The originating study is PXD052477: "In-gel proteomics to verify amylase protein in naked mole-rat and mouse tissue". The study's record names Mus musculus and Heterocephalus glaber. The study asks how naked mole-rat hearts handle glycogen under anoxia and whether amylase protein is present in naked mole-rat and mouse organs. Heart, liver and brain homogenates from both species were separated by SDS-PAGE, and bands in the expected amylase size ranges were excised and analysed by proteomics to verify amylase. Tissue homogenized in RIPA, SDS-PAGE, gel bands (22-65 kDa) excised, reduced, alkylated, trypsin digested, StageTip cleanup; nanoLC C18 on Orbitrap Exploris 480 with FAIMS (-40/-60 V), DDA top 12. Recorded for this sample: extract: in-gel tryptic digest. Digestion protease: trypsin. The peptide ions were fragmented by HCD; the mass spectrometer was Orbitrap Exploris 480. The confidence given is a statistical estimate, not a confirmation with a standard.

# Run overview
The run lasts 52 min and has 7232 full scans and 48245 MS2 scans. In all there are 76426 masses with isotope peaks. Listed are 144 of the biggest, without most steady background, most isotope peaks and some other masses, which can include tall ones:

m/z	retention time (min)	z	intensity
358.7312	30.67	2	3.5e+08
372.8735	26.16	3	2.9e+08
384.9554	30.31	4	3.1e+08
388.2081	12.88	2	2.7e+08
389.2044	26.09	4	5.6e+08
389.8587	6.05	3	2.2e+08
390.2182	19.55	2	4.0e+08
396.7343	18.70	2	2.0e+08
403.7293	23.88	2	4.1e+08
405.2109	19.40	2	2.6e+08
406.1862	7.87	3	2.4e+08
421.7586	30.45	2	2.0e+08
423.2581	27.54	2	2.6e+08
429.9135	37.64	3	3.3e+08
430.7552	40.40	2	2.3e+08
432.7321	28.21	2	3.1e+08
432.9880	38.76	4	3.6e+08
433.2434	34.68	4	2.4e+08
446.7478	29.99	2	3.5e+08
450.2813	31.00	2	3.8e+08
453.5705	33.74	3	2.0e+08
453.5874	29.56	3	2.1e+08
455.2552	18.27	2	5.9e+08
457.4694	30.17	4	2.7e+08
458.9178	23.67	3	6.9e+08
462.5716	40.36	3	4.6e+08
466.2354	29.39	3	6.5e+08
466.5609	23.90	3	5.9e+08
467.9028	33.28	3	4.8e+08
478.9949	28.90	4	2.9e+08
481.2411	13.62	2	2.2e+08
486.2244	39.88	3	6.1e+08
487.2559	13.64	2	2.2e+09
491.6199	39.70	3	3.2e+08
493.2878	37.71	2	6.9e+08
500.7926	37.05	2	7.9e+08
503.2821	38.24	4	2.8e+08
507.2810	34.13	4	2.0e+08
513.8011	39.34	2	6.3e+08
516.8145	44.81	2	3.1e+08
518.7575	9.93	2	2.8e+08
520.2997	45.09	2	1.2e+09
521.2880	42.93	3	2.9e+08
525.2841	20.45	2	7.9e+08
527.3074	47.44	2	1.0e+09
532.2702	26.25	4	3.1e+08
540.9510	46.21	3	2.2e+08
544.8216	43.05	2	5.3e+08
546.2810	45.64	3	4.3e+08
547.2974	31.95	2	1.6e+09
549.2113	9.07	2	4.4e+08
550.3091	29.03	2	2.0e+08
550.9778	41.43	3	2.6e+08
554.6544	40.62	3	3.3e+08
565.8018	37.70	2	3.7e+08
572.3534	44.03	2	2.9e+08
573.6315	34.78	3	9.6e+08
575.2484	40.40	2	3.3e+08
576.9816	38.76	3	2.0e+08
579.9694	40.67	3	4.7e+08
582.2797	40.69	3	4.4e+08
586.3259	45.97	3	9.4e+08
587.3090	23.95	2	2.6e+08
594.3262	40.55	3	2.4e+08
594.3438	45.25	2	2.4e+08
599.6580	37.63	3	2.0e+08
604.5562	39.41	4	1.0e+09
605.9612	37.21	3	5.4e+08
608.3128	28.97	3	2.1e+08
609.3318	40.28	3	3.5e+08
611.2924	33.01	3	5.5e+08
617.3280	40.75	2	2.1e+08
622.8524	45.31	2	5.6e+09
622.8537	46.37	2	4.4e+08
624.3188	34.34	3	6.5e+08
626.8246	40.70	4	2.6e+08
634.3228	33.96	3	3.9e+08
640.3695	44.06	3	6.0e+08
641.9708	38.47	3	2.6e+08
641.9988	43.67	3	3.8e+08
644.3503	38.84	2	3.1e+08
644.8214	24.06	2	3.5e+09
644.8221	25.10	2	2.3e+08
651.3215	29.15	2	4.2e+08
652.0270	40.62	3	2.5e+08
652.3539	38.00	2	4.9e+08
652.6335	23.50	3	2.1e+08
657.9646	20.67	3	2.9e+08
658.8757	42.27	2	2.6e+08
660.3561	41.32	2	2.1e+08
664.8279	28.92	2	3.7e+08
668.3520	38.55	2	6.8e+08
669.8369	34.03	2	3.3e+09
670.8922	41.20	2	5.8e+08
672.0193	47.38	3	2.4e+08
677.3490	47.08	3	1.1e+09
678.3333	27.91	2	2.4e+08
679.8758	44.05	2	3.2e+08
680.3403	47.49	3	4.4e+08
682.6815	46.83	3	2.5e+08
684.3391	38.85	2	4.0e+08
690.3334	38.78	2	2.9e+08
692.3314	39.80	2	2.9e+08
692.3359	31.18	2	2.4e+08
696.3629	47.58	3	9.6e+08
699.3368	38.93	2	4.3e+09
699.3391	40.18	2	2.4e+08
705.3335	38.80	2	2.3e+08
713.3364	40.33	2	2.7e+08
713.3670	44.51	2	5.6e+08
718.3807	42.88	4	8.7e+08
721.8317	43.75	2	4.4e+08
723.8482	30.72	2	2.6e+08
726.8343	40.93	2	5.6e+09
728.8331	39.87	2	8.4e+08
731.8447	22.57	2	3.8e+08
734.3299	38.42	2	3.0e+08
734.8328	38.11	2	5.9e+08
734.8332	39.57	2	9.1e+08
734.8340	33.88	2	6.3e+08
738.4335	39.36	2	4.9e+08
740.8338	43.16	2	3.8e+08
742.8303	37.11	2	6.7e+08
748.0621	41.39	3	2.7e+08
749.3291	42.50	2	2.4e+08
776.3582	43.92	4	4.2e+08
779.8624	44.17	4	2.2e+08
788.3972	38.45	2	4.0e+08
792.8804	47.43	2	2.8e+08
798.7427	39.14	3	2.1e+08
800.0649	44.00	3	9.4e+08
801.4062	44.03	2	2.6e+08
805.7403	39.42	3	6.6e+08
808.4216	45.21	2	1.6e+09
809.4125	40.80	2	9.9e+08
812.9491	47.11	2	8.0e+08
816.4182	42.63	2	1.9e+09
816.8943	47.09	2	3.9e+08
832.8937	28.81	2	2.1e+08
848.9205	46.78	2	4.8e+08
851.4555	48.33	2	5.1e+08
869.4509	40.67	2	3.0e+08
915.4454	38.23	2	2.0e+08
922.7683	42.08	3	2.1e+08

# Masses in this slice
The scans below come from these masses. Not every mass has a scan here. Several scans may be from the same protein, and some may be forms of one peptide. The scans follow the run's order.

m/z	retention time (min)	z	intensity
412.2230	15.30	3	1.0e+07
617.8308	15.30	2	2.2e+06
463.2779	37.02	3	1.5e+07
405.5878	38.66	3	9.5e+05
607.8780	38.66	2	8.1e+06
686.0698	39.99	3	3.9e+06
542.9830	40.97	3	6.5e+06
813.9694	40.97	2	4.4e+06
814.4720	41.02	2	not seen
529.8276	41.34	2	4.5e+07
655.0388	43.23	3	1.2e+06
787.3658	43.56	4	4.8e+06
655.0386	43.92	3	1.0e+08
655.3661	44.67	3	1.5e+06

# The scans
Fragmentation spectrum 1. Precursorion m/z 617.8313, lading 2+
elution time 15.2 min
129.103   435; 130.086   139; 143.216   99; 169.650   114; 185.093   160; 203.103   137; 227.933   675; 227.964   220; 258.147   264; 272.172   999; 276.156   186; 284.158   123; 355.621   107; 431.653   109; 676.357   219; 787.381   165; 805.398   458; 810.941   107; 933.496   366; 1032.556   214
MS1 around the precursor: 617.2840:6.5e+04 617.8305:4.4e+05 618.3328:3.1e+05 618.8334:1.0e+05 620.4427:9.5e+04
Sequence: TTVKESAIEEK
Confidence in the match: near certain
Lower-ranked matches: none in contention
Protein: Dynactin subunit 2 (DCTN2, G5BED0, Heterocephalus glaber)
What each peak is:
| m/z | ion |
|---|---|
| 276.156 | y2 +EK |
| 676.357 | y6 |
| 805.398 | y7 +E |
| 933.496 | y8 +K |
| 1032.556 | y9 +V |
| 203.103 | b2 +TT |
| 129.103 | y1-18 |
| 130.086 | y1-17 |
| 258.147 | y2-18 |
| 787.381 | y7-18 |
| 185.093 | b2-18 |
| 284.158 | b3-18 |

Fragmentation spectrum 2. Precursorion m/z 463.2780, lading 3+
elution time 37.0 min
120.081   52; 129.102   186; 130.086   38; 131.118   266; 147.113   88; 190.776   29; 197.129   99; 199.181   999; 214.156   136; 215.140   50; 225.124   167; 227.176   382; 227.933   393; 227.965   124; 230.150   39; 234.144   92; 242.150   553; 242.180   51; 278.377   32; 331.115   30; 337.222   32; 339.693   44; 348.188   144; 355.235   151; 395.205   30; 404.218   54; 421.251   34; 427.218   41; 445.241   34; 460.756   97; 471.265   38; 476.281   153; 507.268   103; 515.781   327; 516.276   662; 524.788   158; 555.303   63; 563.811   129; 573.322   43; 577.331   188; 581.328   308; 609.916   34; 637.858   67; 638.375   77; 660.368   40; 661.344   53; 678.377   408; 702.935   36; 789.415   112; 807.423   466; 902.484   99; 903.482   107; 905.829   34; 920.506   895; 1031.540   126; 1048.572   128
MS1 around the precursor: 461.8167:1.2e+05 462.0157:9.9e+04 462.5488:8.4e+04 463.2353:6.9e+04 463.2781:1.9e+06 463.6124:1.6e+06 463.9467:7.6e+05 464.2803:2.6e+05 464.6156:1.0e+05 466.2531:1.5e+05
Sequence: LLLQLETTKNSK
Confidence in the match: near certain
Lower-ranked matches: none in contention
Protein: Dynactin subunit 2 (DCTN2, G5BED0, Heterocephalus glaber)
What each peak is:
| m/z | ion |
|---|---|
| 147.113 | y1 +K |
| 234.144 | y2 +S |
| 348.188 | y3 +N |
| 476.281 | y4 +K |
| 577.331 | y5 +T |
| 678.377 | y6 +T |
| 339.693 | y6(2+) |
| 807.423 | y7 +E |
| 404.218 | y7(2+) |
| 920.506 | y8 +L |
| 460.756 | y8(2+) |
| 1048.572 | y9 +Q |
| 524.788 | y9(2+) |
| 581.328 | y10(2+) +L |
| 227.176 | b2 +LL |
| 129.102 | y1-18 |
| 130.086 | y1-17 |
| 660.368 | y6-18 |
| 661.344 | y6-17 |
| 789.415 | y7-18 |
| 395.205 | y7-18(2+) |
| 902.484 | y8-18 |
| 903.482 | y8-17 |
| 1031.540 | y9-17 |
| 515.781 | y9-18(2+) |
| 516.276 | y9-17(2+) |
| 199.181 | a2 |
| 214.156 | internal LQ-28 |
| 230.150 | internal TK |
| 242.150 | internal LQ |
| 355.235 | internal LLQ |
| 445.241 | internal TTKN |

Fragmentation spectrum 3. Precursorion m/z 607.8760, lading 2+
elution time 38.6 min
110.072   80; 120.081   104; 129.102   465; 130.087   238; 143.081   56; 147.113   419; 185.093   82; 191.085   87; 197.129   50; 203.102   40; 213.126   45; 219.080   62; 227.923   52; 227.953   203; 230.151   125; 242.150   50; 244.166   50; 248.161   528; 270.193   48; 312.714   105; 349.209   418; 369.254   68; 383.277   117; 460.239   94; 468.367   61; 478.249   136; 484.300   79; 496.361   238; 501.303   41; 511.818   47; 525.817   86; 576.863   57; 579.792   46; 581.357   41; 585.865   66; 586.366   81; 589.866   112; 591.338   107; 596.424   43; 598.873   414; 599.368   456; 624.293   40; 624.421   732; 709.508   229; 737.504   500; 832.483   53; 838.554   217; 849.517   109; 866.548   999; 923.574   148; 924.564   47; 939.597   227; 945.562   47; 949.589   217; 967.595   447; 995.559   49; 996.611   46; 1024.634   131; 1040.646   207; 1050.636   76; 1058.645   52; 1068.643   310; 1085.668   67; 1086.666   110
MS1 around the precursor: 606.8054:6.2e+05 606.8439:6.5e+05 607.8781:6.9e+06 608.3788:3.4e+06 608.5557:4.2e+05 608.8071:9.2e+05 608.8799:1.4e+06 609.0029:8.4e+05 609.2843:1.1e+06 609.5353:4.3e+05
Sequence: RLLLQLETTK
Confidence in the match: near certain
Lower-ranked matches: none in contention
Protein: Dynactin subunit 2 (DCTN2, G5BED0, Heterocephalus glaber)
What each peak is:
| m/z | ion |
|---|---|
| 147.113 | y1 +K |
| 248.161 | y2 +T |
| 349.209 | y3 +T |
| 478.249 | y4 +E |
| 591.338 | y5 +L |
| 832.483 | y7 +LQ |
| 945.562 | y8 +L |
| 1058.645 | y9 +L |
| 270.193 | b2 +RL |
| 383.277 | b3 +L |
| 496.361 | b4 +L |
| 624.421 | b5 +Q |
| 312.714 | b5(2+) |
| 737.504 | b6 +L |
| 369.254 | b6(2+) |
| 866.548 | b7 +E |
| 967.595 | b8 +T |
| 484.300 | b8(2+) |
| 1068.643 | b9 +T |
| 129.102 | y1-18 |
| 130.087 | y1-17 |
| 230.151 | y2-18 |
| 460.239 | y4-18 |
| 1040.646 | y9-18 |
| 849.517 | b7-17 |
| 949.589 | b8-18 |
| 1050.636 | b9-18 |
| 525.817 | b9-18(2+) |
| 468.367 | a4 |
| 596.424 | a5 |
| 709.508 | a6 |
| 838.554 | a7 |
| 939.597 | a8 |
| 598.873 | precursor-18(2+) |
| 599.368 | precursor-17(2+) |
| 185.093 | internal TT-18 |
| 203.102 | internal TT |
| 242.150 | internal LQ |

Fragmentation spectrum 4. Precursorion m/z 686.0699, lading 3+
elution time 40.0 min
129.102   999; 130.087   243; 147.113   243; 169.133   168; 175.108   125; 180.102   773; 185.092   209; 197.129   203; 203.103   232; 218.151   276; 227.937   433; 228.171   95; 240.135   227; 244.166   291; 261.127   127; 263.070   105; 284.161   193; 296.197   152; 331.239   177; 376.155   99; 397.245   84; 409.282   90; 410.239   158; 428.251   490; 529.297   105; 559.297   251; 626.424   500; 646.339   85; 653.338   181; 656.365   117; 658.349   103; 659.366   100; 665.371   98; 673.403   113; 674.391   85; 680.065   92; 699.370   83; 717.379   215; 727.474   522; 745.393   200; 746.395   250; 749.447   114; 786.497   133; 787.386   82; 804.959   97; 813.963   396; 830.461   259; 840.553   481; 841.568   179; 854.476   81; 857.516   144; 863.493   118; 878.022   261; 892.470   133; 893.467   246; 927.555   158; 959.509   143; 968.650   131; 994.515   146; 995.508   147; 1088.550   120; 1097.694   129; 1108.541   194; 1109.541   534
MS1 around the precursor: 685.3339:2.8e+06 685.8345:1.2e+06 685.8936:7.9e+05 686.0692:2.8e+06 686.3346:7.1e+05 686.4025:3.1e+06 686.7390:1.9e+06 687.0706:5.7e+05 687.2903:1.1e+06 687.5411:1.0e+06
Sequence: TTVKESAIEEKLTPVVLAK
Confidence in the match: near certain
Lower-ranked matches: none in contention
Protein: Dynactin subunit 2 (DCTN2, G5BED0, Heterocephalus glaber)
What each peak is:
| m/z | ion |
|---|---|
| 147.113 | y1 +K |
| 218.151 | y2 +A |
| 331.239 | y3 +L |
| 626.424 | y6 +PVV |
| 727.474 | y7 +T |
| 840.553 | y8 +L |
| 968.650 | y9 +K |
| 1097.694 | y10 +E |
| 749.447 | y14(2+) |
| 878.022 | y16(2+) +KE |
| 927.555 | y17(2+) +V |
| 203.103 | b2 +TT |
| 646.339 | b6 |
| 717.379 | b7 +A |
| 830.461 | b8 +I |
| 959.509 | b9 +E |
| 1088.550 | b10 +E |
| 665.371 | b12(2+) +KL |
| 813.963 | b15(2+) +TPV |
| 863.493 | b16(2+) +V |
| 129.102 | y1-18 |
| 130.087 | y1-17 |
| 185.092 | b2-18 |
| 284.161 | b3-18 |
| 699.370 | b7-18 |
| 656.365 | b12-18(2+) |
| 804.959 | b15-18(2+) |
| 854.476 | b16-18(2+) |
| 175.108 | a2 |
| 680.065 | precursor-18(3+) |
| 169.133 | internal PV-28 |
| 197.129 | internal PV |
| 228.171 | internal VK |
| 296.197 | internal PVV |
| 397.245 | internal TPVV |
| 409.282 | internal PVVL |

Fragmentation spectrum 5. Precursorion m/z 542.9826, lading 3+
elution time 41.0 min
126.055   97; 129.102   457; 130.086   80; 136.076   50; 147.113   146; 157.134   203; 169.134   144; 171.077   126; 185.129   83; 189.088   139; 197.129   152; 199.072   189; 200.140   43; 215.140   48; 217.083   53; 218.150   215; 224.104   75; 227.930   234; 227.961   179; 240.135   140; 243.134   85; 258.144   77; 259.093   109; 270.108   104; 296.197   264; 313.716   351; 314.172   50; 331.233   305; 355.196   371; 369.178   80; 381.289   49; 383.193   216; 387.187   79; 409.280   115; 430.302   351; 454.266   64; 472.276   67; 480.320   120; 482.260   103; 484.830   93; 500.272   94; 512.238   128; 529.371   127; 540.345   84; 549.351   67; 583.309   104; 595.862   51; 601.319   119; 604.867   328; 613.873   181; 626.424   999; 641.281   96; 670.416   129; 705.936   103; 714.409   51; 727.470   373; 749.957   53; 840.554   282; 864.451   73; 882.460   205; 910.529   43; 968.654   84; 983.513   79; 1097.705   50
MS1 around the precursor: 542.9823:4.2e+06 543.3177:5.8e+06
Against scan 4, the neutral mass is about 429.26 Da lighter. Recurring here: scan 4's y1, y2, y3, y6, y7, y8, y9 and y10. Shifted by that mass: scan 4's b6 to 217.083 (b2 here).
Sequence: ESAIEEKLTPVVLAK
Confidence in the match: near certain
Lower-ranked matches: none in contention
Protein: Dynactin subunit 2 (DCTN2, G5BED0, Heterocephalus glaber)
What each peak is:
| m/z | ion |
|---|---|
| 147.113 | y1 +K |
| 218.150 | y2 +A |
| 331.233 | y3 +L |
| 430.302 | y4 +V |
| 529.371 | y5 +V |
| 626.424 | y6 +P |
| 313.716 | y6(2+) |
| 727.470 | y7 +T |
| 840.554 | y8 +L |
| 968.654 | y9 +K |
| 484.830 | y9(2+) |
| 1097.705 | y10 +E |
| 549.351 | y10(2+) |
| 613.873 | y11(2+) +E |
| 670.416 | y12(2+) +I |
| 705.936 | y13(2+) +A |
| 217.083 | b2 +ES |
| 129.102 | y1-18 |
| 130.086 | y1-17 |
| 200.140 | y2-18 |
| 540.345 | y10-18(2+) |
| 604.867 | y11-18(2+) |
| 199.072 | b2-18 |
| 270.108 | b3-18 |
| 383.193 | b4-18 |
| 512.238 | b5-18 |
| 641.281 | b6-18 |
| 882.460 | b8-18 |
| 983.513 | b9-18 |
| 189.088 | a2 |
| 157.134 | internal AI-28 |
| 169.134 | internal PV-28 |
| 185.129 | internal AI |
| 197.129 | internal PV |
| 215.140 | internal LT |
| 240.135 | internal EK-18 |
| 243.134 | internal IE |
| 258.144 | internal EK |
| 259.093 | internal EE |
| 296.197 | internal PVV |
| 314.172 | internal AIE |
| 369.178 | internal EEK-18 |
| 387.187 | internal EEK |
| 409.280 | internal PVVL |
| 472.276 | internal EKLT |
| 480.320 | internal PVVLA |
| 500.272 | internal IEEK |

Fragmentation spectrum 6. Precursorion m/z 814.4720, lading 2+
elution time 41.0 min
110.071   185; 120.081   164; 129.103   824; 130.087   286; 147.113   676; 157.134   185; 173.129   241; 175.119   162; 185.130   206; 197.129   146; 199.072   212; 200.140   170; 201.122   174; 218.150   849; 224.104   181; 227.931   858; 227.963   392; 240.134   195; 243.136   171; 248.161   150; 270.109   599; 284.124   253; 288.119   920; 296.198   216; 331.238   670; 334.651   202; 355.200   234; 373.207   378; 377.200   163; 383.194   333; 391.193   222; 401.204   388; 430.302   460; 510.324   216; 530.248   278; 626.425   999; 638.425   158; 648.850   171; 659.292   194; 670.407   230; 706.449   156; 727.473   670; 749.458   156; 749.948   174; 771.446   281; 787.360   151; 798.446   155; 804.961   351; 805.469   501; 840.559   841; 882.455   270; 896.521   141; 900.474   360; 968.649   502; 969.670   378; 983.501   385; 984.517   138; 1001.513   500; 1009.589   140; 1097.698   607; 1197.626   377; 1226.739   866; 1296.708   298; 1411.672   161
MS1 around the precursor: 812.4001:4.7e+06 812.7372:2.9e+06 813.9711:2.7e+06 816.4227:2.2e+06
Sequence: ESAIEEKLTPVVLAK picked at isotope +1
Confidence in the match: near certain
Lower-ranked matches: none in contention
Protein: Dynactin subunit 2 (DCTN2, G5BED0, Heterocephalus glaber)
What each peak is:
| m/z | ion |
|---|---|
| 147.113 | y1 +K |
| 218.150 | y2 +A |
| 331.238 | y3 +L |
| 430.302 | y4 +V |
| 626.425 | y6 +PV |
| 727.473 | y7 +T |
| 840.559 | y8 +L |
| 968.649 | y9 +K |
| 1097.698 | y10 +E |
| 1226.739 | y11 +E |
| 670.407 | y12(2+) +I |
| 749.458 | y14(2+) +SA |
| 288.119 | b3 +ESA |
| 401.204 | b4 +I |
| 530.248 | b5 +E |
| 659.292 | b6 +E |
| 900.474 | b8 +KL |
| 1001.513 | b9 +T |
| 1197.626 | b11 +PV |
| 1296.708 | b12 +V |
| 648.850 | b12(2+) |
| 129.103 | y1-18 |
| 130.087 | y1-17 |
| 200.140 | y2-18 |
| 201.122 | y2-17 |
| 199.072 | b2-18 |
| 270.109 | b3-18 |
| 383.194 | b4-18 |
| 882.455 | b8-18 |
| 983.501 | b9-18 |
| 373.207 | a4 |
| 804.961 | precursor-18(2+) |
| 805.469 | precursor-17(2+) |
| 157.134 | internal AI-28 |
| 185.130 | internal AI |
| 197.129 | internal PV |
| 243.136 | internal IE |
| 296.198 | internal PVV |

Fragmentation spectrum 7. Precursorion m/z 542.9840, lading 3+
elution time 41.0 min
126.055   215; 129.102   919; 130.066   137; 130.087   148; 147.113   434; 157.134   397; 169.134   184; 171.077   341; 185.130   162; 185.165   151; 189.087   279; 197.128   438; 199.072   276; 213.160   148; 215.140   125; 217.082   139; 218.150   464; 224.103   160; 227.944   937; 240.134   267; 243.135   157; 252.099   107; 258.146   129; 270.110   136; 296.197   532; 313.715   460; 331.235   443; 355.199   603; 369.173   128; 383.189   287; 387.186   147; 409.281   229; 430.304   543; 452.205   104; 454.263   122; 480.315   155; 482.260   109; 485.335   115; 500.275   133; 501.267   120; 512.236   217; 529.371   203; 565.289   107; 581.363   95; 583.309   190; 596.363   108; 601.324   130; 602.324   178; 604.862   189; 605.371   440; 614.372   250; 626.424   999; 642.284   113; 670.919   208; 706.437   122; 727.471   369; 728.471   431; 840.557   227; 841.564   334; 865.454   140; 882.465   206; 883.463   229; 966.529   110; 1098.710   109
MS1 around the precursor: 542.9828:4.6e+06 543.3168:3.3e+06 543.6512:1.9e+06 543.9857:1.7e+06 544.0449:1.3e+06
The same precursor as scan 5 and at about the same time. Shared peaks include scan 5's y2, y3, y4, y5, y6, y6(2+), y7 and y8.
Sequence: ESAIEEKLTPVVLAK
Confidence in the match: near certain
Lower-ranked matches: none in contention
Protein: Dynactin subunit 2 (DCTN2, G5BED0, Heterocephalus glaber)
What each peak is:
| m/z | ion |
|---|---|
| 147.113 | y1 +K |
| 218.150 | y2 +A |
| 331.235 | y3 +L |
| 430.304 | y4 +V |
| 529.371 | y5 +V |
| 626.424 | y6 +P |
| 313.715 | y6(2+) |
| 727.471 | y7 +T |
| 840.557 | y8 +L |
| 217.082 | b2 +ES |
| 501.267 | b9(2+) |
| 129.102 | y1-18 |
| 130.087 | y1-17 |
| 604.862 | y11-18(2+) |
| 199.072 | b2-18 |
| 270.110 | b3-18 |
| 383.189 | b4-18 |
| 512.236 | b5-18 |
| 882.465 | b8-18 |
| 189.087 | a2 |
| 296.197 | internal PVV |
| 387.186 | internal EEK |
| 409.281 | internal PVVL |
| 480.315 | internal PVVLA |
| 500.275 | internal IEEK |
| 883.463 | b8-18 isotope |

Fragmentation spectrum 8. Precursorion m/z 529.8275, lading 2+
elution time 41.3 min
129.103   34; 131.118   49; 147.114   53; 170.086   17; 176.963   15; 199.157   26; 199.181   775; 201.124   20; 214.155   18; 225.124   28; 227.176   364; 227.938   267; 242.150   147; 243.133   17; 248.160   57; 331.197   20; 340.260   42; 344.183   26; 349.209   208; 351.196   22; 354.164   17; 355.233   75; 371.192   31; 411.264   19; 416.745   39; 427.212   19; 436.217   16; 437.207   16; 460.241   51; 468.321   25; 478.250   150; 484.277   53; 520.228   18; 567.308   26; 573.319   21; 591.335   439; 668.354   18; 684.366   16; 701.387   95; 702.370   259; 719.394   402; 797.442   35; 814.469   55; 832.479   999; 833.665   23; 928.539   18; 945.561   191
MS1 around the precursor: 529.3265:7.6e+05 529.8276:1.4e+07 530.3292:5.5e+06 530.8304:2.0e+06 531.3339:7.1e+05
Compared with scan 3, this peptide measures about 156.10 Da lighter. Shared peaks include scan 3's y1, y2, y3, y4, y5, y7 and y8. Shifted by that mass: scan 3's b3 to 227.176 (b2 here), b4 to 340.260 (b3 here), b5 to 468.321 (b4 here).
Sequence: LLLQLETTK
Confidence in the match: near certain
Lower-ranked matches: none in contention
Protein: Dynactin subunit 2 (DCTN2, G5BED0, Heterocephalus glaber)
What each peak is:
| m/z | ion |
|---|---|
| 147.114 | y1 +K |
| 248.160 | y2 +T |
| 349.209 | y3 +T |
| 478.250 | y4 +E |
| 591.335 | y5 +L |
| 719.394 | y6 +Q |
| 832.479 | y7 +L |
| 416.745 | y7(2+) |
| 945.561 | y8 +L |
| 227.176 | b2 +LL |
| 340.260 | b3 +L |
| 468.321 | b4 +Q |
| 129.103 | y1-18 |
| 331.197 | y3-18 |
| 460.241 | y4-18 |
| 573.319 | y5-18 |
| 701.387 | y6-18 |
| 702.370 | y6-17 |
| 351.196 | y6-18(2+) |
| 814.469 | y7-18 |
| 928.539 | y8-17 |
| 199.181 | a2 |
| 214.155 | internal LQ-28 |
| 225.124 | internal LE-18 |
| 242.150 | internal LQ |
| 243.133 | internal LE |
| 344.183 | internal LET |
| 355.233 | internal LLQ |
| 371.192 | internal QLE |
| 484.277 | internal LQLE |

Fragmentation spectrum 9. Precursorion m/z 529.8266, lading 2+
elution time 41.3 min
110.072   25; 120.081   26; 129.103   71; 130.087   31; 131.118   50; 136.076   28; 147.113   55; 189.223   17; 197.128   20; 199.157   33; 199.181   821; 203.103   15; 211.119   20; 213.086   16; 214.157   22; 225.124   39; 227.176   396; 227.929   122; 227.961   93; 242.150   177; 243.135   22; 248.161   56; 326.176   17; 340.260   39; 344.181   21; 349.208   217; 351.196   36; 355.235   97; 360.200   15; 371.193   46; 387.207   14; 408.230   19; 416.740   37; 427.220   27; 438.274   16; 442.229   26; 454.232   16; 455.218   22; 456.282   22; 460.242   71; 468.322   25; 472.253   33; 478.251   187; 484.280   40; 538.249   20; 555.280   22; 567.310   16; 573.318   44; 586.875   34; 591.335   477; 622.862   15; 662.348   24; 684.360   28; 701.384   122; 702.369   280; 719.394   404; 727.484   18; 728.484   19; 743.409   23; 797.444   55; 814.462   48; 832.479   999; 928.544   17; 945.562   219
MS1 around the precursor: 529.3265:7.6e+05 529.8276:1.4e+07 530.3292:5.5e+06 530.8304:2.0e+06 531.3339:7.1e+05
The same precursor as scan 8 and at about the same time. The peaks in common include that scan's y2, y3, y4, y5, y6, y7, y7(2+) and y8.
Sequence: LLLQLETTK
Confidence in the match: near certain
Lower-ranked matches: none in contention
Protein: Dynactin subunit 2 (DCTN2, G5BED0, Heterocephalus glaber)
What each peak is:
| m/z | ion |
|---|---|
| 147.113 | y1 +K |
| 248.161 | y2 +T |
| 349.208 | y3 +T |
| 478.251 | y4 +E |
| 591.335 | y5 +L |
| 719.394 | y6 +Q |
| 360.200 | y6(2+) |
| 832.479 | y7 +L |
| 416.740 | y7(2+) |
| 945.562 | y8 +L |
| 227.176 | b2 +LL |
| 340.260 | b3 +L |
| 468.322 | b4 +Q |
| 129.103 | y1-18 |
| 130.087 | y1-17 |
| 460.242 | y4-18 |
| 701.384 | y6-18 |
| 702.369 | y6-17 |
| 351.196 | y6-18(2+) |
| 814.462 | y7-18 |
| 408.230 | y7-17(2+) |
| 928.544 | y8-17 |
| 199.181 | a2 |
| 203.103 | internal TT |
| 214.157 | internal LQ-28 |
| 225.124 | internal LE-18 |
| 242.150 | internal LQ |
| 243.135 | internal LE |
| 344.181 | internal LET |
| 355.235 | internal LLQ |
| 371.193 | internal QLE |
| 484.280 | internal LQLE |

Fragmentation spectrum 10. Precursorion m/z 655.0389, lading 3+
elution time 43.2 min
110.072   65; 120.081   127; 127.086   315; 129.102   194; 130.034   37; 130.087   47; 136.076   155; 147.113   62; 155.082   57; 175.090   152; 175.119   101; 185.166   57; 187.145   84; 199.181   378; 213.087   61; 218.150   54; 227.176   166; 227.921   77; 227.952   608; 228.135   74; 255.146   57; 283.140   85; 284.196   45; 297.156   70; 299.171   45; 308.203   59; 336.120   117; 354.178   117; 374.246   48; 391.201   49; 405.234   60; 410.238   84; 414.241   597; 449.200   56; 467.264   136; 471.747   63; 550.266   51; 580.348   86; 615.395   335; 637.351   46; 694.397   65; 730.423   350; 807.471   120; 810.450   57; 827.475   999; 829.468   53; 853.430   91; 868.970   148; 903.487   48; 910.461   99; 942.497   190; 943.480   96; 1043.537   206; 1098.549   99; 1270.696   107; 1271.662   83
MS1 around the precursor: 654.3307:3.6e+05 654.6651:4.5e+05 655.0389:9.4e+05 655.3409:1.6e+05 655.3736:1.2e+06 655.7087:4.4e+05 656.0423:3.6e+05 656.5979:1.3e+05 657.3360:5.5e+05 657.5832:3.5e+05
Sequence: LLGPGAAINLTDPDGALAKR
Confidence in the match: near certain
Lower-ranked matches: none in contention
Protein: Dynactin subunit 2 (DCTN2, G5BED0, Heterocephalus glaber)
What each peak is:
| m/z | ion |
|---|---|
| 175.119 | y1 +R |
| 374.246 | y3 +AK |
| 615.395 | y6 +GAL |
| 308.203 | y6(2+) |
| 730.423 | y7 +D |
| 827.475 | y8 +P |
| 414.241 | y8(2+) |
| 942.497 | y9 +D |
| 471.747 | y9(2+) |
| 1043.537 | y10 +T |
| 1270.696 | y12 +NL |
| 868.970 | y18(2+) |
| 227.176 | b2 +LL |
| 284.196 | b3 +G |
| 580.348 | b7 |
| 807.471 | b9 +IN |
| 810.450 | y8-17 |
| 405.234 | y8-18(2+) |
| 199.181 | a2 |
| 127.086 | internal GP-28 |
| 155.082 | internal GP |
| 213.087 | internal DP |
| 228.135 | internal IN |
| 283.140 | internal GPGA |
| 297.156 | internal PGAA |
| 299.171 | internal AIN |
| 410.238 | internal PGAAI |

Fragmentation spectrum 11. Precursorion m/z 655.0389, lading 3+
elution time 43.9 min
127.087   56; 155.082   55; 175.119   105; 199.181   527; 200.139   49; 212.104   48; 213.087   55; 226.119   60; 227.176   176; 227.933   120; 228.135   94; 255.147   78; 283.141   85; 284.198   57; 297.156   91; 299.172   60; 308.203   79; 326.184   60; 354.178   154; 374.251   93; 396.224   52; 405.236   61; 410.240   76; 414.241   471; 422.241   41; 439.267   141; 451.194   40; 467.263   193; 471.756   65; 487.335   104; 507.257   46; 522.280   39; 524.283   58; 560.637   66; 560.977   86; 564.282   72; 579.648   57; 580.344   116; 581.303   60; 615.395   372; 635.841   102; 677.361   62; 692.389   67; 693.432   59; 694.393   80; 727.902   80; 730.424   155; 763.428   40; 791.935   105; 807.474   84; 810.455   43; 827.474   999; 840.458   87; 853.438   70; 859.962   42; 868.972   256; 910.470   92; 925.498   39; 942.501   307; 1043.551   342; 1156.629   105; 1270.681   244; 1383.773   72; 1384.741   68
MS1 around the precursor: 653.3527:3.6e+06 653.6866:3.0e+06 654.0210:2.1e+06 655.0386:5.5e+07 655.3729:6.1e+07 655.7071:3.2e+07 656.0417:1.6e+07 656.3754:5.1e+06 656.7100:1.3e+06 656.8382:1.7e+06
Same precursor as scan 10. The peaks in common include that scan's y7, y8, y8(2+), y9, y9(2+), y10, y12 and y18(2+).
Sequence: LLGPGAAINLTDPDGALAKR
Confidence in the match: near certain
Lower-ranked matches: none in contention
Protein: Dynactin subunit 2 (DCTN2, G5BED0, Heterocephalus glaber)
What each peak is:
| m/z | ion |
|---|---|
| 175.119 | y1 +R |
| 374.251 | y3 +AK |
| 487.335 | y4 +L |
| 615.395 | y6 +GA |
| 308.203 | y6(2+) |
| 730.424 | y7 +D |
| 827.474 | y8 +P |
| 414.241 | y8(2+) |
| 942.501 | y9 +D |
| 471.756 | y9(2+) |
| 1043.551 | y10 +T |
| 522.280 | y10(2+) |
| 1156.629 | y11 +L |
| 1270.681 | y12 +N |
| 635.841 | y12(2+) |
| 1383.773 | y13 +I |
| 692.389 | y13(2+) |
| 727.902 | y14(2+) +A |
| 763.428 | y15(2+) +A |
| 791.935 | y16(2+) +G |
| 840.458 | y17(2+) +P |
| 868.972 | y18(2+) +G |
| 579.648 | y18(3+) |
| 925.498 | y19(2+) +L |
| 227.176 | b2 +LL |
| 284.198 | b3 +G |
| 580.344 | b7 |
| 693.432 | b8 +I |
| 807.474 | b9 +N |
| 810.455 | y8-17 |
| 405.236 | y8-18(2+) |
| 859.962 | y18-18(2+) |
| 199.181 | a2 |
| 127.087 | internal GP-28 |
| 155.082 | internal GP |
| 200.139 | internal AK |
| 212.104 | internal GPG |
| 213.087 | internal DP |
| 226.119 | internal PGA |
| 228.135 | internal IN |
| 283.141 | internal GPGA |
| 297.156 | internal PGAA |
| 299.172 | internal AIN |
| 410.240 | internal PGAAI |
| 524.283 | internal PGAAIN |

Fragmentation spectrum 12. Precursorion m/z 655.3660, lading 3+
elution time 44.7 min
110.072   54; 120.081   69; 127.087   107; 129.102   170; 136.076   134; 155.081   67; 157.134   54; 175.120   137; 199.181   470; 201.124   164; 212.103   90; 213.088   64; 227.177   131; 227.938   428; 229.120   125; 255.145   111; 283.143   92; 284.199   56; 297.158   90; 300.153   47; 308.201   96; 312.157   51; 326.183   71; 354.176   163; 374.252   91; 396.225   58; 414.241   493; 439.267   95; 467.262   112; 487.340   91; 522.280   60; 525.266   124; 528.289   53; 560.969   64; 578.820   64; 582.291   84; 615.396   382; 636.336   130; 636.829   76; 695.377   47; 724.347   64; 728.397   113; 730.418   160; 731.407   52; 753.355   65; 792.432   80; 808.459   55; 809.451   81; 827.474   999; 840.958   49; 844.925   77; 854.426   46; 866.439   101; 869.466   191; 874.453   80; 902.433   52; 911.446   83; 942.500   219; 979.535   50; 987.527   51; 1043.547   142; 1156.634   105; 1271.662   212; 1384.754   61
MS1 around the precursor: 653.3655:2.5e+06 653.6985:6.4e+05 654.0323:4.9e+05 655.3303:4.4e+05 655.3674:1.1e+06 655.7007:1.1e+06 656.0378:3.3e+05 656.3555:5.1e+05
Compared with scan 10, the neutral mass is about 0.98 Da heavier. Shared peaks include that scan's y3, y6, y6(2+), y7, y8, y8(2+), y9 and y10. Moved by the same mass, divided by the ion's charge: scan 10's b9 to 808.459, y12 to 1271.662, y18(2+) to 869.466.
Sequence: LLGPGAAIN[Deamidated]LTDPDGALAKR
Confidence in the match: near certain
Lower-ranked matches: none in contention
Protein: Dynactin subunit 2 (DCTN2, G5BED0, Heterocephalus glaber)
What each peak is:
| m/z | ion |
|---|---|
| 175.120 | y1 +R |
| 374.252 | y3 +AK |
| 487.340 | y4 +L |
| 615.396 | y6 +GA |
| 308.201 | y6(2+) |
| 730.418 | y7 +D |
| 827.474 | y8 +P |
| 414.241 | y8(2+) |
| 942.500 | y9 +D |
| 1043.547 | y10 +T |
| 522.280 | y10(2+) |
| 1156.634 | y11 +L |
| 578.820 | y11(2+) |
| 1271.662 | y12 +N[Deamidated] |
| 636.336 | y12(2+) |
| 1384.754 | y13 +I |
| 728.397 | y14(2+) +A |
| 792.432 | y16(2+) +GA |
| 840.958 | y17(2+) +P |
| 560.969 | y17(3+) |
| 869.466 | y18(2+) +G |
| 227.177 | b2 +LL |
| 284.199 | b3 +G |
| 808.459 | b9 |
| 199.181 | a2 |
| 127.087 | internal GP-28 |
| 155.081 | internal GP |
| 201.124 | internal IN[Deamidated]-28 |
| 212.103 | internal GPG |
| 213.088 | internal DP |
| 229.120 | internal IN[Deamidated] |
| 283.143 | internal GPGA |
| 297.158 | internal PGAA |
| 525.266 | internal PGAAIN[Deamidated] |

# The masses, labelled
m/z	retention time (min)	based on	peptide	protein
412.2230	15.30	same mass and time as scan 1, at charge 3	TTVKESAIEEK	DCTN2
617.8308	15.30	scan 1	TTVKESAIEEK	DCTN2
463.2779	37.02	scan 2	LLLQLETTKNSK	DCTN2
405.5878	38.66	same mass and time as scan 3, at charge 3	RLLLQLETTK	DCTN2
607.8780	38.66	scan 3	RLLLQLETTK	DCTN2
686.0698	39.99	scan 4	TTVKESAIEEKLTPVVLAK	DCTN2
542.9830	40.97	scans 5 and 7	ESAIEEKLTPVVLAK	DCTN2
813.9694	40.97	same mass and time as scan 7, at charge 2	ESAIEEKLTPVVLAK	DCTN2
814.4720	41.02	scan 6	ESAIEEKLTPVVLAK picked at isotope +1	DCTN2
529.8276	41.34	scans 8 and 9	LLLQLETTK	DCTN2
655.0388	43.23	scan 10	LLGPGAAINLTDPDGALAKR	DCTN2
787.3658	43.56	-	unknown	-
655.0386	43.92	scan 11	LLGPGAAINLTDPDGALAKR	DCTN2
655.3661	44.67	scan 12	LLGPGAAIN[Deamidated]LTDPDGALAKR	DCTN2

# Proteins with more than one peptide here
- Scans 1, 2, 3, 4, 5, 6, 7, 8, 9, 10, 11 and 12: 7 peptides of Dynactin subunit 2 (DCTN2, G5BED0, Heterocephalus glaber). These scans cover residues 122-140 and 157-188 of its 402 residues.